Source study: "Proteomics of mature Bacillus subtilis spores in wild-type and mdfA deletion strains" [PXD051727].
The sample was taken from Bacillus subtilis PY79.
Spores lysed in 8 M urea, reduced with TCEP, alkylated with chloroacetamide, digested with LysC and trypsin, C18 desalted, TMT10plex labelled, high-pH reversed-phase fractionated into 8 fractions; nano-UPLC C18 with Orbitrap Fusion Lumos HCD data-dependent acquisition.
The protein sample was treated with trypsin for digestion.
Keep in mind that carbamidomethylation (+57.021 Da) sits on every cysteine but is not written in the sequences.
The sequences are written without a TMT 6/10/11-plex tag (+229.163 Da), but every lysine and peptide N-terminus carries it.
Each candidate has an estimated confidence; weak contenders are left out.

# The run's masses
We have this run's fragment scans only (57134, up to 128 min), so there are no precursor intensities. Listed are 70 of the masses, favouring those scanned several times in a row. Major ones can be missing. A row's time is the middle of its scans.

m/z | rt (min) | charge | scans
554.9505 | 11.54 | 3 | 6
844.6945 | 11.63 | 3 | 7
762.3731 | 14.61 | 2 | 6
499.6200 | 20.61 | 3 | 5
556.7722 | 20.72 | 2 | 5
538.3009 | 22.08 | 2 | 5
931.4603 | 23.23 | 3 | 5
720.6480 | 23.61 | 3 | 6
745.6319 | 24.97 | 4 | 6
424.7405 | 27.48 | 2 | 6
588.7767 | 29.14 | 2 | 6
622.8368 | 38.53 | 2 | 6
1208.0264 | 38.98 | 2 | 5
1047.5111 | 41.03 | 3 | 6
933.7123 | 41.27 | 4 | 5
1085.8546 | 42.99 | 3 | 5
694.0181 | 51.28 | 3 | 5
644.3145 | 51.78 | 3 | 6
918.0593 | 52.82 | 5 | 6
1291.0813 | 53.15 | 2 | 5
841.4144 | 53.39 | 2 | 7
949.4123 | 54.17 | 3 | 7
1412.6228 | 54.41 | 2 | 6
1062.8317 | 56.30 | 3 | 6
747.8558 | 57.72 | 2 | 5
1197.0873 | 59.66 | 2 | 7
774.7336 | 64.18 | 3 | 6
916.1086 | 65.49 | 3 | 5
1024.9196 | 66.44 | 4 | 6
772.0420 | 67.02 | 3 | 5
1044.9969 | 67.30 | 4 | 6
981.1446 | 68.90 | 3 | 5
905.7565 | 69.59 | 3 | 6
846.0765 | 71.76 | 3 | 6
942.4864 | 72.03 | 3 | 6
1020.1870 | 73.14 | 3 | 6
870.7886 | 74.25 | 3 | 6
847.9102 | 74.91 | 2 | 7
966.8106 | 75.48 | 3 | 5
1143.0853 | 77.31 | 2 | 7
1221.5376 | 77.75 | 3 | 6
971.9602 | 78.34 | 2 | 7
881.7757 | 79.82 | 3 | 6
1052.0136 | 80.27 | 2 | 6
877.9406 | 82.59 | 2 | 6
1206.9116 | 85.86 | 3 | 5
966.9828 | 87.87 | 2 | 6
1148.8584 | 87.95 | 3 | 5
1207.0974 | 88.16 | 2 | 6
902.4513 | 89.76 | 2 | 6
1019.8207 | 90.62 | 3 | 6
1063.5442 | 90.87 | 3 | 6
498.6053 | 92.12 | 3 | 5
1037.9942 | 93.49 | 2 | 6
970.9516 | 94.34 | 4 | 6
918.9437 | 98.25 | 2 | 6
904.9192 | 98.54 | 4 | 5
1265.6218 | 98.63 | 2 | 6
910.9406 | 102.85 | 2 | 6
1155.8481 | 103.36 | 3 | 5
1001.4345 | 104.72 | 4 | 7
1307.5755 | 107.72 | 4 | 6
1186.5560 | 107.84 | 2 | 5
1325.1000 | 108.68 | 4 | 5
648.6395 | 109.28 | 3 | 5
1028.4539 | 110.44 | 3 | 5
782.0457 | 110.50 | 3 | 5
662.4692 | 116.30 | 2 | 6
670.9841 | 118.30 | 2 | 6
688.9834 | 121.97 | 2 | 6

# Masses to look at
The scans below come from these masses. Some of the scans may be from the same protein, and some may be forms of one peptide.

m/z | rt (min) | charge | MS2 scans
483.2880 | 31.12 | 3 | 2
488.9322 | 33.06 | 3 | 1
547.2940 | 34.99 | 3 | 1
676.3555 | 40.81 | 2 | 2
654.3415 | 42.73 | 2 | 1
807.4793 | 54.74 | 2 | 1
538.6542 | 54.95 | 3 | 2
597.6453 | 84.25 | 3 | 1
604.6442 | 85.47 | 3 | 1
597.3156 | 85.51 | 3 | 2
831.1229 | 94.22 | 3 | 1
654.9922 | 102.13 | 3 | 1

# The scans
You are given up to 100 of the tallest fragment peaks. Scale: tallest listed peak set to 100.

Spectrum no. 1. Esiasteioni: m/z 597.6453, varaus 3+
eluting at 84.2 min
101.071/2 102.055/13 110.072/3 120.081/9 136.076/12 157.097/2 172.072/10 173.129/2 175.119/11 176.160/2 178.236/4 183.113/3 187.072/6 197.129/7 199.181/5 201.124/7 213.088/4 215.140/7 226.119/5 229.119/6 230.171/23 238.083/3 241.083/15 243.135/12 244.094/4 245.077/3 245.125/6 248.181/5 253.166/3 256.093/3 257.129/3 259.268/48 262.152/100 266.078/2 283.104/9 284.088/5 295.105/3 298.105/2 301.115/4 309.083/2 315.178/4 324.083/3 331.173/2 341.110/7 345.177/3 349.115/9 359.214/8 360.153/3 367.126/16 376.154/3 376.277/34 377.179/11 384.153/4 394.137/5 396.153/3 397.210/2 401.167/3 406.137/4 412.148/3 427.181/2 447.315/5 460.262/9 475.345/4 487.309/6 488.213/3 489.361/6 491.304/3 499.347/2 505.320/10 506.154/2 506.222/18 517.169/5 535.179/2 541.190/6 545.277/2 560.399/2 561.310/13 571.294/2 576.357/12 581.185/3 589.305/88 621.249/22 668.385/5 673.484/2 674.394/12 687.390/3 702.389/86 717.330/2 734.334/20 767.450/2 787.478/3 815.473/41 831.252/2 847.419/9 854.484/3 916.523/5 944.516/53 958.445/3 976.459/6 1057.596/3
Best hit: ETEILEILDEN[Deamidated]SR (0.99)
From: Uncharacterized HTH-type transcriptional regulator YugG (yugG, O05236)
Assignments:
ion	m/z
Imm-E	102.055
y1	175.119
int LD-CO	201.124
int EI-CO	215.140
int LD	229.119
tag ion	230.171
int EI	243.135
int DE	245.077
y2-NH3	245.125
y2	262.152
b1	359.214
y3-NH3	360.153
y3	377.179
b2	460.262
y4-H2O	488.213
y4	506.222
y9++	545.277
a3	561.310
b3-H2O	571.294
b3	589.305
y5	621.249
a4	674.394
b4	702.389
y6	734.334
a5	787.478
b5	815.473
y7	847.419
a6	916.523
b6	944.516
y8-H2O	958.445
y8	976.459
b7	1057.596

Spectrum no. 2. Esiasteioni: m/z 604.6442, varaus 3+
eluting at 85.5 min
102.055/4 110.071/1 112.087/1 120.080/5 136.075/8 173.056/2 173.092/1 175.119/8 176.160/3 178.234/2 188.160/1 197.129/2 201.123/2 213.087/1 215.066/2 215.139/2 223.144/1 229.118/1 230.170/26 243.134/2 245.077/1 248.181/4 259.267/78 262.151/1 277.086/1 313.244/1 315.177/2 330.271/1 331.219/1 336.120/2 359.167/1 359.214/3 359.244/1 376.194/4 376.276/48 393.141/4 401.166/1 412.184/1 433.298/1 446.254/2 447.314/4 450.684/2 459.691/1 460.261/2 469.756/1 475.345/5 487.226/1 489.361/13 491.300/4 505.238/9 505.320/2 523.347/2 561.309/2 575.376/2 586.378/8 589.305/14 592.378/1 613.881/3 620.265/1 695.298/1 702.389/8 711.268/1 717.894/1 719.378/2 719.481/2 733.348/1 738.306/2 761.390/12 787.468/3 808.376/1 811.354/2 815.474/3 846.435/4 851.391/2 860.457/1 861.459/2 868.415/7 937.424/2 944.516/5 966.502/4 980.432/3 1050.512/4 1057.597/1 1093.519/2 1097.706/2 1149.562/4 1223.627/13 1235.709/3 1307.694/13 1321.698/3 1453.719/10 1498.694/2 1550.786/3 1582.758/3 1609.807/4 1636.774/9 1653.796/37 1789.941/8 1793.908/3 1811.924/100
Compared with scan 1, the neutral mass is about 21.00 Da heavier. The peaks in common include that scan's b1, b2, b3, b4, b5, y1 and y2.
Best hit: ETEILEILDENSR + a sodium ion in place of a proton (+21.982 Da) (site open) (0.90)
From: Uncharacterized HTH-type transcriptional regulator YugG (yugG, O05236)
Assignments:
ion	m/z
Imm-E	102.055
Imm-R-NH3	112.087
y1	175.119
tag ion	230.170
y2	262.151
a1	331.219
y3-NH3	359.167
b1	359.214
y3	376.194
b2	460.261
y4-H2O	487.226
y4	505.238
a3	561.309
b3	589.305
y5	620.265
b4	702.389
y6	733.348
b5	815.474
y7	846.435
b6	966.502
y8-NH3	980.432
y9-NH3	1093.519
y10	1223.627
b9	1307.694
y12	1453.719
b11	1550.786
parent	1811.924

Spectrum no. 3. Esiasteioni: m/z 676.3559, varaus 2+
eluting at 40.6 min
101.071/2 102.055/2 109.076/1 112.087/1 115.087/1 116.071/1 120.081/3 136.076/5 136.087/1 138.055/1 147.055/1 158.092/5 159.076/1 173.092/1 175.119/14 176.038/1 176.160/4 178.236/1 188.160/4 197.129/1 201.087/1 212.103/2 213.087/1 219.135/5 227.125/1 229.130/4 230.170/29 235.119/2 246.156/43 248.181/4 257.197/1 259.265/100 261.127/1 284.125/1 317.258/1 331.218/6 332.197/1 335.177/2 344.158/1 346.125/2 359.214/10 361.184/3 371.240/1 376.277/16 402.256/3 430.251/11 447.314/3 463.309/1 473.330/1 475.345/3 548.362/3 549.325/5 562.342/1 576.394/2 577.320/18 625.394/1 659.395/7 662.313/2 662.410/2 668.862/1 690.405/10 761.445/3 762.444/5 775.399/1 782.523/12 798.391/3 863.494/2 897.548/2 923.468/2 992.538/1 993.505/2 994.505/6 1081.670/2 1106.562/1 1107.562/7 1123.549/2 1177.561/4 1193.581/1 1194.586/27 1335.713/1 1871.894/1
Best hit: EAFIATEDAR (0.99)
From: Penicillin-binding protein 1A/1B (ponA, P39793)
Assignments:
ion	m/z
Imm-E	102.055
Imm-R-NH3	112.087
Imm-F	120.081
y1-NH3	158.092
y1	175.119
y2-NH3	229.130
tag ion	230.170
y2	246.156
a1	331.218
int AFI	332.197
y3-NH3	344.158
int TED	346.125
b1	359.214
y3	361.184
a2	402.256
b2	430.251
a3	549.325
b3	577.320
y6	662.313
a4	662.410
b4	690.405
b5	761.445
y7	775.399
y9	993.505
b8	1106.562

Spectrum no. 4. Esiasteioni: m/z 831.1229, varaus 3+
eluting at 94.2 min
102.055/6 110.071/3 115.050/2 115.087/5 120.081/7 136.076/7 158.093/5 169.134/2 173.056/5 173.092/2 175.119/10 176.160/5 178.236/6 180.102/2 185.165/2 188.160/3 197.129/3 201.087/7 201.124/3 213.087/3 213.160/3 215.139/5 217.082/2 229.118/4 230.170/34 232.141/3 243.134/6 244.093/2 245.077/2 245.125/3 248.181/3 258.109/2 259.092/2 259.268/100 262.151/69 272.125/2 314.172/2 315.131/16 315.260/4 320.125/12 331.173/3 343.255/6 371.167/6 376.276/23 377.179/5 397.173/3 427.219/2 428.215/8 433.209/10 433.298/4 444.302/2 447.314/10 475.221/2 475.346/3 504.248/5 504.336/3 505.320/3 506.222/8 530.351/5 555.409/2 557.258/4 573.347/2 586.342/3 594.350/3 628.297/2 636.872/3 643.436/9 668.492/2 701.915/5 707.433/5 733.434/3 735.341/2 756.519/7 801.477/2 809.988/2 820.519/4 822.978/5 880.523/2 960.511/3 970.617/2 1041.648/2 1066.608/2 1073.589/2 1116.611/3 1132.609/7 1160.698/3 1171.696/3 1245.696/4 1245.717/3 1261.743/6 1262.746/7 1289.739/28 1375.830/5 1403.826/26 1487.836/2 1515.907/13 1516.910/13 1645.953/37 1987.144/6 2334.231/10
Against scan 1, this peptide measures about 700.43 Da heavier. Recurring here: scan 1's y1, y2, y3 and y4. Shifted by that mass: scan 1's b2 to 1160.698 (b6 here), b3 to 1289.739 (b7 here), b5 to 1515.907 (b9 here).
Best hit: LTEKETEILEILDEN[Deamidated]SR (0.99)
From: Uncharacterized HTH-type transcriptional regulator YugG (yugG, O05236)
Assignments:
ion	m/z
Imm-E	102.055
y1-NH3	158.093
y1	175.119
tag ion	230.170
y2-NH3	245.125
y2	262.151
a1	315.260
b1	343.255
y3	377.179
b2	444.302
y4	506.222
b3	573.347
b8++	701.915
b10++	822.978
b6	1160.698
a7	1261.743
a7 iso1	1262.746
b7	1289.739
b9	1515.907
b9 iso1	1516.910

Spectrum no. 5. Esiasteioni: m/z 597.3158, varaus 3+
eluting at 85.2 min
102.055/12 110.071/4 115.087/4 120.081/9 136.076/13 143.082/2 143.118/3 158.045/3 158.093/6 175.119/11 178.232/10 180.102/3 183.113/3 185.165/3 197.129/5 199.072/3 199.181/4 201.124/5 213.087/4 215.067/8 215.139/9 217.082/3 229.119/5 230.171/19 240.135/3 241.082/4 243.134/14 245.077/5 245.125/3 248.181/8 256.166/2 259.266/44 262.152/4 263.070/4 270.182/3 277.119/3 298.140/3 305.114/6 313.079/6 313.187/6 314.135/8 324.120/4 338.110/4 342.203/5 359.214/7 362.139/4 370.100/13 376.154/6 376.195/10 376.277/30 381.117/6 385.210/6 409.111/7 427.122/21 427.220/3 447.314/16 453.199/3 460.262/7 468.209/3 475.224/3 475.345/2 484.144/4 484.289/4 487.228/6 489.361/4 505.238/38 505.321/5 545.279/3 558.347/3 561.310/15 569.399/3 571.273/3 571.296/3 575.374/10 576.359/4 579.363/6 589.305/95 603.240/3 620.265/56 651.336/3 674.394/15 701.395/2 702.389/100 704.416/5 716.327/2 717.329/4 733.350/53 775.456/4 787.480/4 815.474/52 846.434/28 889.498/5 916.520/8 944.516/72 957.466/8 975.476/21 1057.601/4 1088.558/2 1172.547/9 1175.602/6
Against scan 1, this peptide measures about 0.99 Da lighter. The peaks in common include that scan's b2, b3, b4, b5, b6, b7, y1 and y2. Moved by the same mass: scan 1's y3 to 376.195, y4 to 505.238, y5 to 620.265, y6 to 733.350, y7 to 846.434.
Best hit: ETEILEILDENSR (0.99)
From: Uncharacterized HTH-type transcriptional regulator YugG (yugG, O05236)
Assignments:
ion	m/z
Imm-E	102.055
y1-NH3	158.093
y1	175.119
int LD-CO	201.124
int EI-CO	215.139
int DE-CO	217.082
int LD	229.119
tag ion	230.171
int EI	243.134
int DE	245.077
y2-NH3	245.125
y2	262.152
int ILD	342.203
b1	359.214
y3	376.195
b2	460.262
y4-H2O	487.228
y4	505.238
a3	561.310
b3-H2O	571.296
b3	589.305
y5-NH3	603.240
y5	620.265
a4	674.394
b4	702.389
y6-NH3	716.327
y6	733.350
a5	787.480
b5	815.474
y7	846.434
a6	916.520
b6	944.516
y8-H2O	957.466
y8	975.476
b7	1057.601
y9	1088.558

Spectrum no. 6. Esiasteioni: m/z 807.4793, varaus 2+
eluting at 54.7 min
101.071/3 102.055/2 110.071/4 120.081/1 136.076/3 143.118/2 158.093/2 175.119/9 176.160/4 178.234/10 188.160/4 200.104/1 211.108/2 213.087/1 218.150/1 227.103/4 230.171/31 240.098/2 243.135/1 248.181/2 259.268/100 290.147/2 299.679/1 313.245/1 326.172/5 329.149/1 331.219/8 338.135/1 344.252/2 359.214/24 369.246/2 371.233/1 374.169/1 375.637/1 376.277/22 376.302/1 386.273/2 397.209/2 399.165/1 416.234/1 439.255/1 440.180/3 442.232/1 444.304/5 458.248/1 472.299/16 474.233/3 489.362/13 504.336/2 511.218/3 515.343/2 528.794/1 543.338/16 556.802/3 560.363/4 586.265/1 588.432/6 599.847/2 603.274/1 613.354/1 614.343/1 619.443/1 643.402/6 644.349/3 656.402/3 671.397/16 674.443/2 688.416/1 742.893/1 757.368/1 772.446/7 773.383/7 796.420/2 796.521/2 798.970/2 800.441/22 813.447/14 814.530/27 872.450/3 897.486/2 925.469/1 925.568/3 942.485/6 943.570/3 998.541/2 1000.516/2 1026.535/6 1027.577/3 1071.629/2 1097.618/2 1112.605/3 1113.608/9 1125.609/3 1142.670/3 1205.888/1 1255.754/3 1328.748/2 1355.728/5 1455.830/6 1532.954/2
Best hit: ELAQEPEVLK (0.99)
From: Probable ATP-dependent RNA helicase YfmL (yfmL, O34750)
Assignments:
ion	m/z
Imm-Q	101.071
Imm-E	102.055
tag ion	230.171
int PEV	326.172
int AQE	329.149
a1	331.219
b1	359.214
y1	376.277
int PEVL	439.255
int LAQE	442.232
a2	444.304
b2	472.299
y2	489.362
a3	515.343
b3	543.338
y3	588.432
a4	643.402
b4	671.397
a5	772.446
y5-H2O	796.521
parent-NH3++	798.970
b5	800.441
y5	814.530
b6	897.486
y6-H2O	925.568
y6	943.570
a7	998.541
b7	1026.535
y7	1071.629
a8	1097.618
b8	1125.609
y8	1142.670
y9	1255.754

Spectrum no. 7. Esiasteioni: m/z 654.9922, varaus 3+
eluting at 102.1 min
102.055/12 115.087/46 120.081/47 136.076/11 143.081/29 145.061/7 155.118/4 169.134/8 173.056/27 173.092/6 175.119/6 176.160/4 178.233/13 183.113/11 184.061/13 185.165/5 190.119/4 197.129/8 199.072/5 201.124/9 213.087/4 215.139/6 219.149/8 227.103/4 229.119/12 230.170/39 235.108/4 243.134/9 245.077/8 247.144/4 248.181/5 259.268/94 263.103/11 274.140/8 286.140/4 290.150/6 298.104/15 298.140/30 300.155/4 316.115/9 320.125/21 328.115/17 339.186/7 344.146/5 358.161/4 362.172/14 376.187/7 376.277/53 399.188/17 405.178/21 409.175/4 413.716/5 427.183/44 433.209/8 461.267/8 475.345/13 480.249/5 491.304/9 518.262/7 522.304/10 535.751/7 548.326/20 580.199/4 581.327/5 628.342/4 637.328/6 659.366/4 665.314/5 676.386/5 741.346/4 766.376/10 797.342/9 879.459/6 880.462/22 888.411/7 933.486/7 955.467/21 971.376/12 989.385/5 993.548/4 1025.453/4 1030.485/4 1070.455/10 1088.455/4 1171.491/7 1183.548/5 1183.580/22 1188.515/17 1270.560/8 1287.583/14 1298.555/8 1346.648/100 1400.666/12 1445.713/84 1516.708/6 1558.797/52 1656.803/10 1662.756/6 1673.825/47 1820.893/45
Best hit: no confident match

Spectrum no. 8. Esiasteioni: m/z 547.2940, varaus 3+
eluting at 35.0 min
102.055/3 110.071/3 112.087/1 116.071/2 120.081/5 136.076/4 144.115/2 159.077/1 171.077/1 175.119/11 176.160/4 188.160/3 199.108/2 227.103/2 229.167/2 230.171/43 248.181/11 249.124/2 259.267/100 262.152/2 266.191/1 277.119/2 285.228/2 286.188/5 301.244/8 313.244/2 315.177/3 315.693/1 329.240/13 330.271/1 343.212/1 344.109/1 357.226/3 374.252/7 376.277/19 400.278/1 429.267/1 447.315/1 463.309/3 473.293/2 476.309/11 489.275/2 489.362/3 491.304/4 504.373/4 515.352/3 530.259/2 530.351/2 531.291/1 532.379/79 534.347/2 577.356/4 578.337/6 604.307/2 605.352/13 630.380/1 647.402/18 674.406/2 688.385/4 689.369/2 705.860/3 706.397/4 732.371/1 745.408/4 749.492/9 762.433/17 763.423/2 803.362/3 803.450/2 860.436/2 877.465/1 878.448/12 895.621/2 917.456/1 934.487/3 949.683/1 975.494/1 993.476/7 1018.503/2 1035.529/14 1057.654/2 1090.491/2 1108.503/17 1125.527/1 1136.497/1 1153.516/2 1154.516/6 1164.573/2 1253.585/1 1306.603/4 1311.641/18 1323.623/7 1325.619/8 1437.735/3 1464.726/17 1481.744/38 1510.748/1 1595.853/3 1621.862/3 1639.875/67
Best hit: VFETGDDDKR (0.99)
From: Uncharacterized HTH-type transcriptional regulator YugG (yugG, O05236)
Assignments:
ion	m/z
Imm-E	102.055
Imm-R-NH3	112.087
Imm-F	120.081
y1	175.119
tag ion	230.171
a1	301.244
y3-NH3++	315.693
b1	329.240
b2	476.309
y2-NH3	515.352
y2	532.379
a3	577.356
b3	605.352
y3-NH3	630.380
y3	647.402
b4-H2O	688.385
b4	706.397
b5-H2O	745.408
y4	762.433
b5	763.423
b6-H2O	860.436
y5	877.465
b6	878.448
y6-NH3	917.456
y6	934.487
b7	993.476
y7-NH3	1018.503
y7	1035.529
b8-H2O	1090.491
b8	1108.503
y8	1164.573
y9	1311.641
parent	1639.875

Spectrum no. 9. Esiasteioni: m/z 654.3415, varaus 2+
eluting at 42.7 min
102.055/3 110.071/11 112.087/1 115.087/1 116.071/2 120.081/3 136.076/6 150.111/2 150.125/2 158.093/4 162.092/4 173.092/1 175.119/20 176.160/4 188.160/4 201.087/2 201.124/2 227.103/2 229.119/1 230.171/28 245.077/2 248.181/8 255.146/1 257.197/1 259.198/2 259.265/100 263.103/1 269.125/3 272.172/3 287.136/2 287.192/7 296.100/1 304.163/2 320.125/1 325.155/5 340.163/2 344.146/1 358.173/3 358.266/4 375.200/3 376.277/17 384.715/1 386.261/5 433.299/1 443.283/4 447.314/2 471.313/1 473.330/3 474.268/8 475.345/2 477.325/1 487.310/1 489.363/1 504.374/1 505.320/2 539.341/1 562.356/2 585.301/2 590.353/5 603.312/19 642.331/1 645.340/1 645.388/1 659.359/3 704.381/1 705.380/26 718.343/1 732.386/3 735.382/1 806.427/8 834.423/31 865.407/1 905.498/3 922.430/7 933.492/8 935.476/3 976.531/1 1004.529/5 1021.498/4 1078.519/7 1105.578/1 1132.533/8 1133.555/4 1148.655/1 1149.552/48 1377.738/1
Best hit: GVGFDEVAER (0.99)
From: Uncharacterized HTH-type transcriptional regulator YugG (yugG, O05236)
Assignments:
ion	m/z
Imm-E	102.055
Imm-R-NH3	112.087
Imm-F	120.081
y1-NH3	158.093
y1	175.119
tag ion	230.171
a1	259.198
y2-NH3	287.136
b1	287.192
y2	304.163
int GFD	320.125
int DEV	344.146
y3-NH3	358.173
a2	358.266
y3	375.200
b2	386.261
b3	443.283
y4	474.268
a4	562.356
y5-H2O	585.301
b4	590.353
y5	603.312
parent-H2O++	645.340
b5	705.380
y6	718.343
a6	806.427
b6	834.423
y7	865.407
a7	905.498
y8	922.430
b7	933.492
a8	976.531
b8	1004.529
y9	1021.498

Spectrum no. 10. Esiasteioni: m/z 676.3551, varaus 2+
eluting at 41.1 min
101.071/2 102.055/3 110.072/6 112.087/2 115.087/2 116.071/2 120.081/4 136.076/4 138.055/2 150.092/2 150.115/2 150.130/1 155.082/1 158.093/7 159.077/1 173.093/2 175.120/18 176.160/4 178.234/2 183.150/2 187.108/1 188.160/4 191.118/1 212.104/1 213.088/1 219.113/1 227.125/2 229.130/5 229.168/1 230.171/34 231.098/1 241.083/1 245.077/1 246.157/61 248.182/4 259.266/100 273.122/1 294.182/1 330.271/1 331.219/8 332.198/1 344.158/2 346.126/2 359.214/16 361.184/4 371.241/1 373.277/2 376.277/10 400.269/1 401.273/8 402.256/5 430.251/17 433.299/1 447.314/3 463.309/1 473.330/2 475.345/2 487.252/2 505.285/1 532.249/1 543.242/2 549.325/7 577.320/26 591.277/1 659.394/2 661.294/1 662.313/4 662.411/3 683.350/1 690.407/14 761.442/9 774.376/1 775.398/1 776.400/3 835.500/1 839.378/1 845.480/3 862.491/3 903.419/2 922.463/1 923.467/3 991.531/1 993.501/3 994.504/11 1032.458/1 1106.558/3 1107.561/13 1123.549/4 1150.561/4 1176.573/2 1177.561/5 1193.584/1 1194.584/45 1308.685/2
Same precursor as scan 3. Recurring here: scan 3's b5, b8, y1, y2, y3, y6, y7 and y9.
Best hit: EAFIATEDAR (0.99)
From: Penicillin-binding protein 1A/1B (ponA, P39793)
Assignments:
ion	m/z
Imm-E	102.055
Imm-R-NH3	112.087
Imm-F	120.081
y1-NH3	158.093
y1	175.120
y2-NH3	229.130
tag ion	230.171
y2	246.157
a1	331.219
int AFI	332.198
y3-NH3	344.158
int TED	346.126
b1	359.214
y3	361.184
a2	402.256
b2	430.251
a3	549.325
b3	577.320
y5	591.277
y6	662.313
a4	662.411
b4	690.407
b5	761.442
y7	775.398
b6	862.491
y8	922.463
b7	991.531
y9	993.501
b8	1106.558

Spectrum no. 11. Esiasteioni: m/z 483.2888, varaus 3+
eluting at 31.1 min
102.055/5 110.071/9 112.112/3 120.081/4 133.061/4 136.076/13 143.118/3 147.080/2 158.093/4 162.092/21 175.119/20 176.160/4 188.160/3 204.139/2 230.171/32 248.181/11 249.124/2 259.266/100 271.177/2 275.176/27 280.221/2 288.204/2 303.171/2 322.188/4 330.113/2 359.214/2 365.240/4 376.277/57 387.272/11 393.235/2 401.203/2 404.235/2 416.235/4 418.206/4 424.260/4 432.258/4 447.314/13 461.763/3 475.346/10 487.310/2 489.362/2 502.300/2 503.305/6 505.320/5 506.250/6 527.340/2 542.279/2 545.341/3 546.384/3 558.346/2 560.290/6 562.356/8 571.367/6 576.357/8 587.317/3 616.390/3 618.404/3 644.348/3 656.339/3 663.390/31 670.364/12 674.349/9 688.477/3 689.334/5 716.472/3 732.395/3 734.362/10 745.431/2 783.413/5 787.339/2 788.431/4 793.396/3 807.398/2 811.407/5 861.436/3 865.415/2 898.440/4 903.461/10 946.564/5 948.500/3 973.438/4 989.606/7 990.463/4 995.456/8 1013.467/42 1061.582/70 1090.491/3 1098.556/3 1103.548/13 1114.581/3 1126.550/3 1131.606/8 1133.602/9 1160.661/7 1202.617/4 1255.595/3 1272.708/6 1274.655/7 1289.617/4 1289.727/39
Best hit: KETEDVLR (0.99)
From: Probable ATP-dependent RNA helicase YfmL (yfmL, O34750)
Assignments:
ion	m/z
Imm-E	102.055
y1-NH3	158.093
y1	175.119
tag ion	230.171
y2-NH3	271.177
y2	288.204
y3	387.272
y4	502.300
a2	688.477
b2	716.472
y6	732.395
y7	861.436
b4	946.564
b5	1061.582
b6	1160.661

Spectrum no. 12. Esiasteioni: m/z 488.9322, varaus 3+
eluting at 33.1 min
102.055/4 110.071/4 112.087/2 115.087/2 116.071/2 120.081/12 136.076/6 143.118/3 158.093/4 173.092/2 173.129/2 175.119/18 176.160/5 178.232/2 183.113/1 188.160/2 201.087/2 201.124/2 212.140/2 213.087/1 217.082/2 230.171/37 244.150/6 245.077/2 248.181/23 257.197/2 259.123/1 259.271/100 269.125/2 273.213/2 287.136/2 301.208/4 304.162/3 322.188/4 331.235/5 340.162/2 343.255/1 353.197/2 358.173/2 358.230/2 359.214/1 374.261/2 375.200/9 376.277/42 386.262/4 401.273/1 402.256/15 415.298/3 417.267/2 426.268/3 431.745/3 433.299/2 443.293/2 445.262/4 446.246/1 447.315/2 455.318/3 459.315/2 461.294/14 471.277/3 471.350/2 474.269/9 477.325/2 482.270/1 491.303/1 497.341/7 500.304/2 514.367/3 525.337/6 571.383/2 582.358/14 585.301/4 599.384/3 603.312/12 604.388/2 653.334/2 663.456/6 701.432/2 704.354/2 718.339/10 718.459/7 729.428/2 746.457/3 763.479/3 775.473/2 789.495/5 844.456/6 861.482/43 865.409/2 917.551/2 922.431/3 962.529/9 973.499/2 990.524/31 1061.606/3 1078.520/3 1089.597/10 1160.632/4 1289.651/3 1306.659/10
Best hit: RGVGFDEVAER isolated at M+1 (0.99)
From: Uncharacterized HTH-type transcriptional regulator YugG (yugG, O05236)
Assignments:
ion	m/z
Imm-E	102.055
Imm-R-NH3	112.087
Imm-F	120.081
y1-NH3	158.093
y1	175.119
tag ion	230.171
y2-NH3	287.136
y2	304.162
y3-NH3	358.173
y3	375.200
a2	415.298
b2-NH3	426.268
b2	443.293
y4	474.269
a3	514.367
b3-NH3	525.337
b4-NH3	582.358
y5-H2O	585.301
b4	599.384
y5	603.312
y6	718.339
a5	718.459
b5-NH3	729.428
b5	746.457
b6-NH3	844.456
b6	861.482
y7	865.409
y8	922.431
a7	962.529
b7-NH3	973.499
b7	990.524
y10	1078.520
b8	1089.597
b9	1160.632

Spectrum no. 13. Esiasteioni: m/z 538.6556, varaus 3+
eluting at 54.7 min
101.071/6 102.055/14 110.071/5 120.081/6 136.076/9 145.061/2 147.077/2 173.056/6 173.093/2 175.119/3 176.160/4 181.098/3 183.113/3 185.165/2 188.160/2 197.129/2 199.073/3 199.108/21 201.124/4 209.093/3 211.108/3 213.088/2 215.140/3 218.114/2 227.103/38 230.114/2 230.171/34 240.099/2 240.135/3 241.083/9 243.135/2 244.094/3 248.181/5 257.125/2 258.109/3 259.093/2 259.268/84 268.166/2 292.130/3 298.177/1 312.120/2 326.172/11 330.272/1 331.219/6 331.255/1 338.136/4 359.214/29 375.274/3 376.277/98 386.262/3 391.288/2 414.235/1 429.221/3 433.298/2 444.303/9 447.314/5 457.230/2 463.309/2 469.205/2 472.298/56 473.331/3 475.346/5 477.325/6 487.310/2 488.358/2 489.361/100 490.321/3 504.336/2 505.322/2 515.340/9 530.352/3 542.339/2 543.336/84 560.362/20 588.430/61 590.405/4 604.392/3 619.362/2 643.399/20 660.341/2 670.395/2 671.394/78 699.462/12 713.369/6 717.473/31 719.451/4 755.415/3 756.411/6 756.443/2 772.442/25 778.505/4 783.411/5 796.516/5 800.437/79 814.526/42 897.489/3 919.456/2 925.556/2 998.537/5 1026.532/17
The same neutral mass as scan 6, at another charge and at about the same time. The peaks in common include that scan's b4, b5, b6, b7, y1, y2, y3 and y5.
Best hit: ELAQEPEVLK (0.99)
From: Probable ATP-dependent RNA helicase YfmL (yfmL, O34750)
Assignments:
ion	m/z
Imm-Q	101.071
Imm-E	102.055
int EP-CO	199.108
int EP-H2O	209.093
int EP	227.103
int QE-CO	230.114
tag ion	230.171
int QE-H2O	240.099
int QE	258.109
int PEV	326.172
a1	331.219
b1	359.214
y1	376.277
a2	444.303
b2	472.298
y2	489.361
a3	515.340
b3	543.336
y3	588.430
a4	643.399
b4	671.394
y4-H2O	699.462
y4	717.473
a5	772.442
b5-NH3	783.411
y5-H2O	796.516
b5	800.437
y5	814.526
b6	897.489
y6-H2O	925.556
a7	998.537
b7	1026.532

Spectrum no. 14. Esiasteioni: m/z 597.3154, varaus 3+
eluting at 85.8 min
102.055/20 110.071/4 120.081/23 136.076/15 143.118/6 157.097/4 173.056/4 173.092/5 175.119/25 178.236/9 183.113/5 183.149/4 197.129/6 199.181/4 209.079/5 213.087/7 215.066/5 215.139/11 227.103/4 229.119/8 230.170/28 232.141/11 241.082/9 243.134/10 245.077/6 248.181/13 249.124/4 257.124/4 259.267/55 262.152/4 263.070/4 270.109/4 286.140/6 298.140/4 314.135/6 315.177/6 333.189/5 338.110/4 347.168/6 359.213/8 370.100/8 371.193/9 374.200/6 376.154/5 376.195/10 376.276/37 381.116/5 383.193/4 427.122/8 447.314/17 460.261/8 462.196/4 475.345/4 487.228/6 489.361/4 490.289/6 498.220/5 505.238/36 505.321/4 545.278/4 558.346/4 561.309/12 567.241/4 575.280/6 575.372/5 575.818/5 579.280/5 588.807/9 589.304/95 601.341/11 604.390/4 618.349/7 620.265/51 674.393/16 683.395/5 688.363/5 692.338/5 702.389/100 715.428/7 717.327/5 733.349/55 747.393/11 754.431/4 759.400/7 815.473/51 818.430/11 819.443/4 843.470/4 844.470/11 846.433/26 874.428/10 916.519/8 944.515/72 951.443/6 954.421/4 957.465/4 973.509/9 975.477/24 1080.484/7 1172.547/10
Same precursor as scan 5. Recurring here: scan 5's y1, y2, y3, y4, y5, y6, y7 and y8.
Best hit: ETEILEILDENSR (0.99)
From: Uncharacterized HTH-type transcriptional regulator YugG (yugG, O05236)
Assignments:
ion	m/z
Imm-E	102.055
y1	175.119
int EI-CO	215.139
int LD	229.119
tag ion	230.170
int EI	243.134
int DE	245.077
y2	262.152
b1	359.213
y3	376.195
b2	460.261
y4-H2O	487.228
y4	505.238
a3	561.309
b3	589.304
y5	620.265
a4	674.393
b4	702.389
y6	733.349
b5	815.473
y7	846.433
a6	916.519
b6	944.515
y8-H2O	957.465
y8	975.477

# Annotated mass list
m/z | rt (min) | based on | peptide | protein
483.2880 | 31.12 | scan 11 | KETEDVLR | yfmL
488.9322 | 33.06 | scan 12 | RGVGFDEVAER isolated at M+1 | yugG
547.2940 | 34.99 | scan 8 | VFETGDDDKR | yugG
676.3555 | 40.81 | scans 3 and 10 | EAFIATEDAR | ponA
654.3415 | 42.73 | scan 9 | GVGFDEVAER | yugG
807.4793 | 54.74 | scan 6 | ELAQEPEVLK | yfmL
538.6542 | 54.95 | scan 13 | ELAQEPEVLK | yfmL
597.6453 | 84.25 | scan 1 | ETEILEILDEN[Deamidated]SR | yugG
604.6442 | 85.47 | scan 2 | ETEILEILDENSR plus a sodium ion in place of a proton (+21.982 Da), site not determined | yugG
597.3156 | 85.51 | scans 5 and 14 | ETEILEILDENSR | yugG
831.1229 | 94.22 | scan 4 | LTEKETEILEILDEN[Deamidated]SR | yugG
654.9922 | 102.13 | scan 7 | no label | -

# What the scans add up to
- Scans 1, 2, 4, 5, 8, 9, 12 and 14: 5 peptides of Uncharacterized HTH-type transcriptional regulator YugG (yugG, O05236). These scans cover residues 3-19, 79-89 and 152-161 of its 166 residues.
- Scans 6, 11 and 13: 2 peptides of Probable ATP-dependent RNA helicase YfmL (yfmL, O34750). These scans cover residues 189-206 of its 376 residues.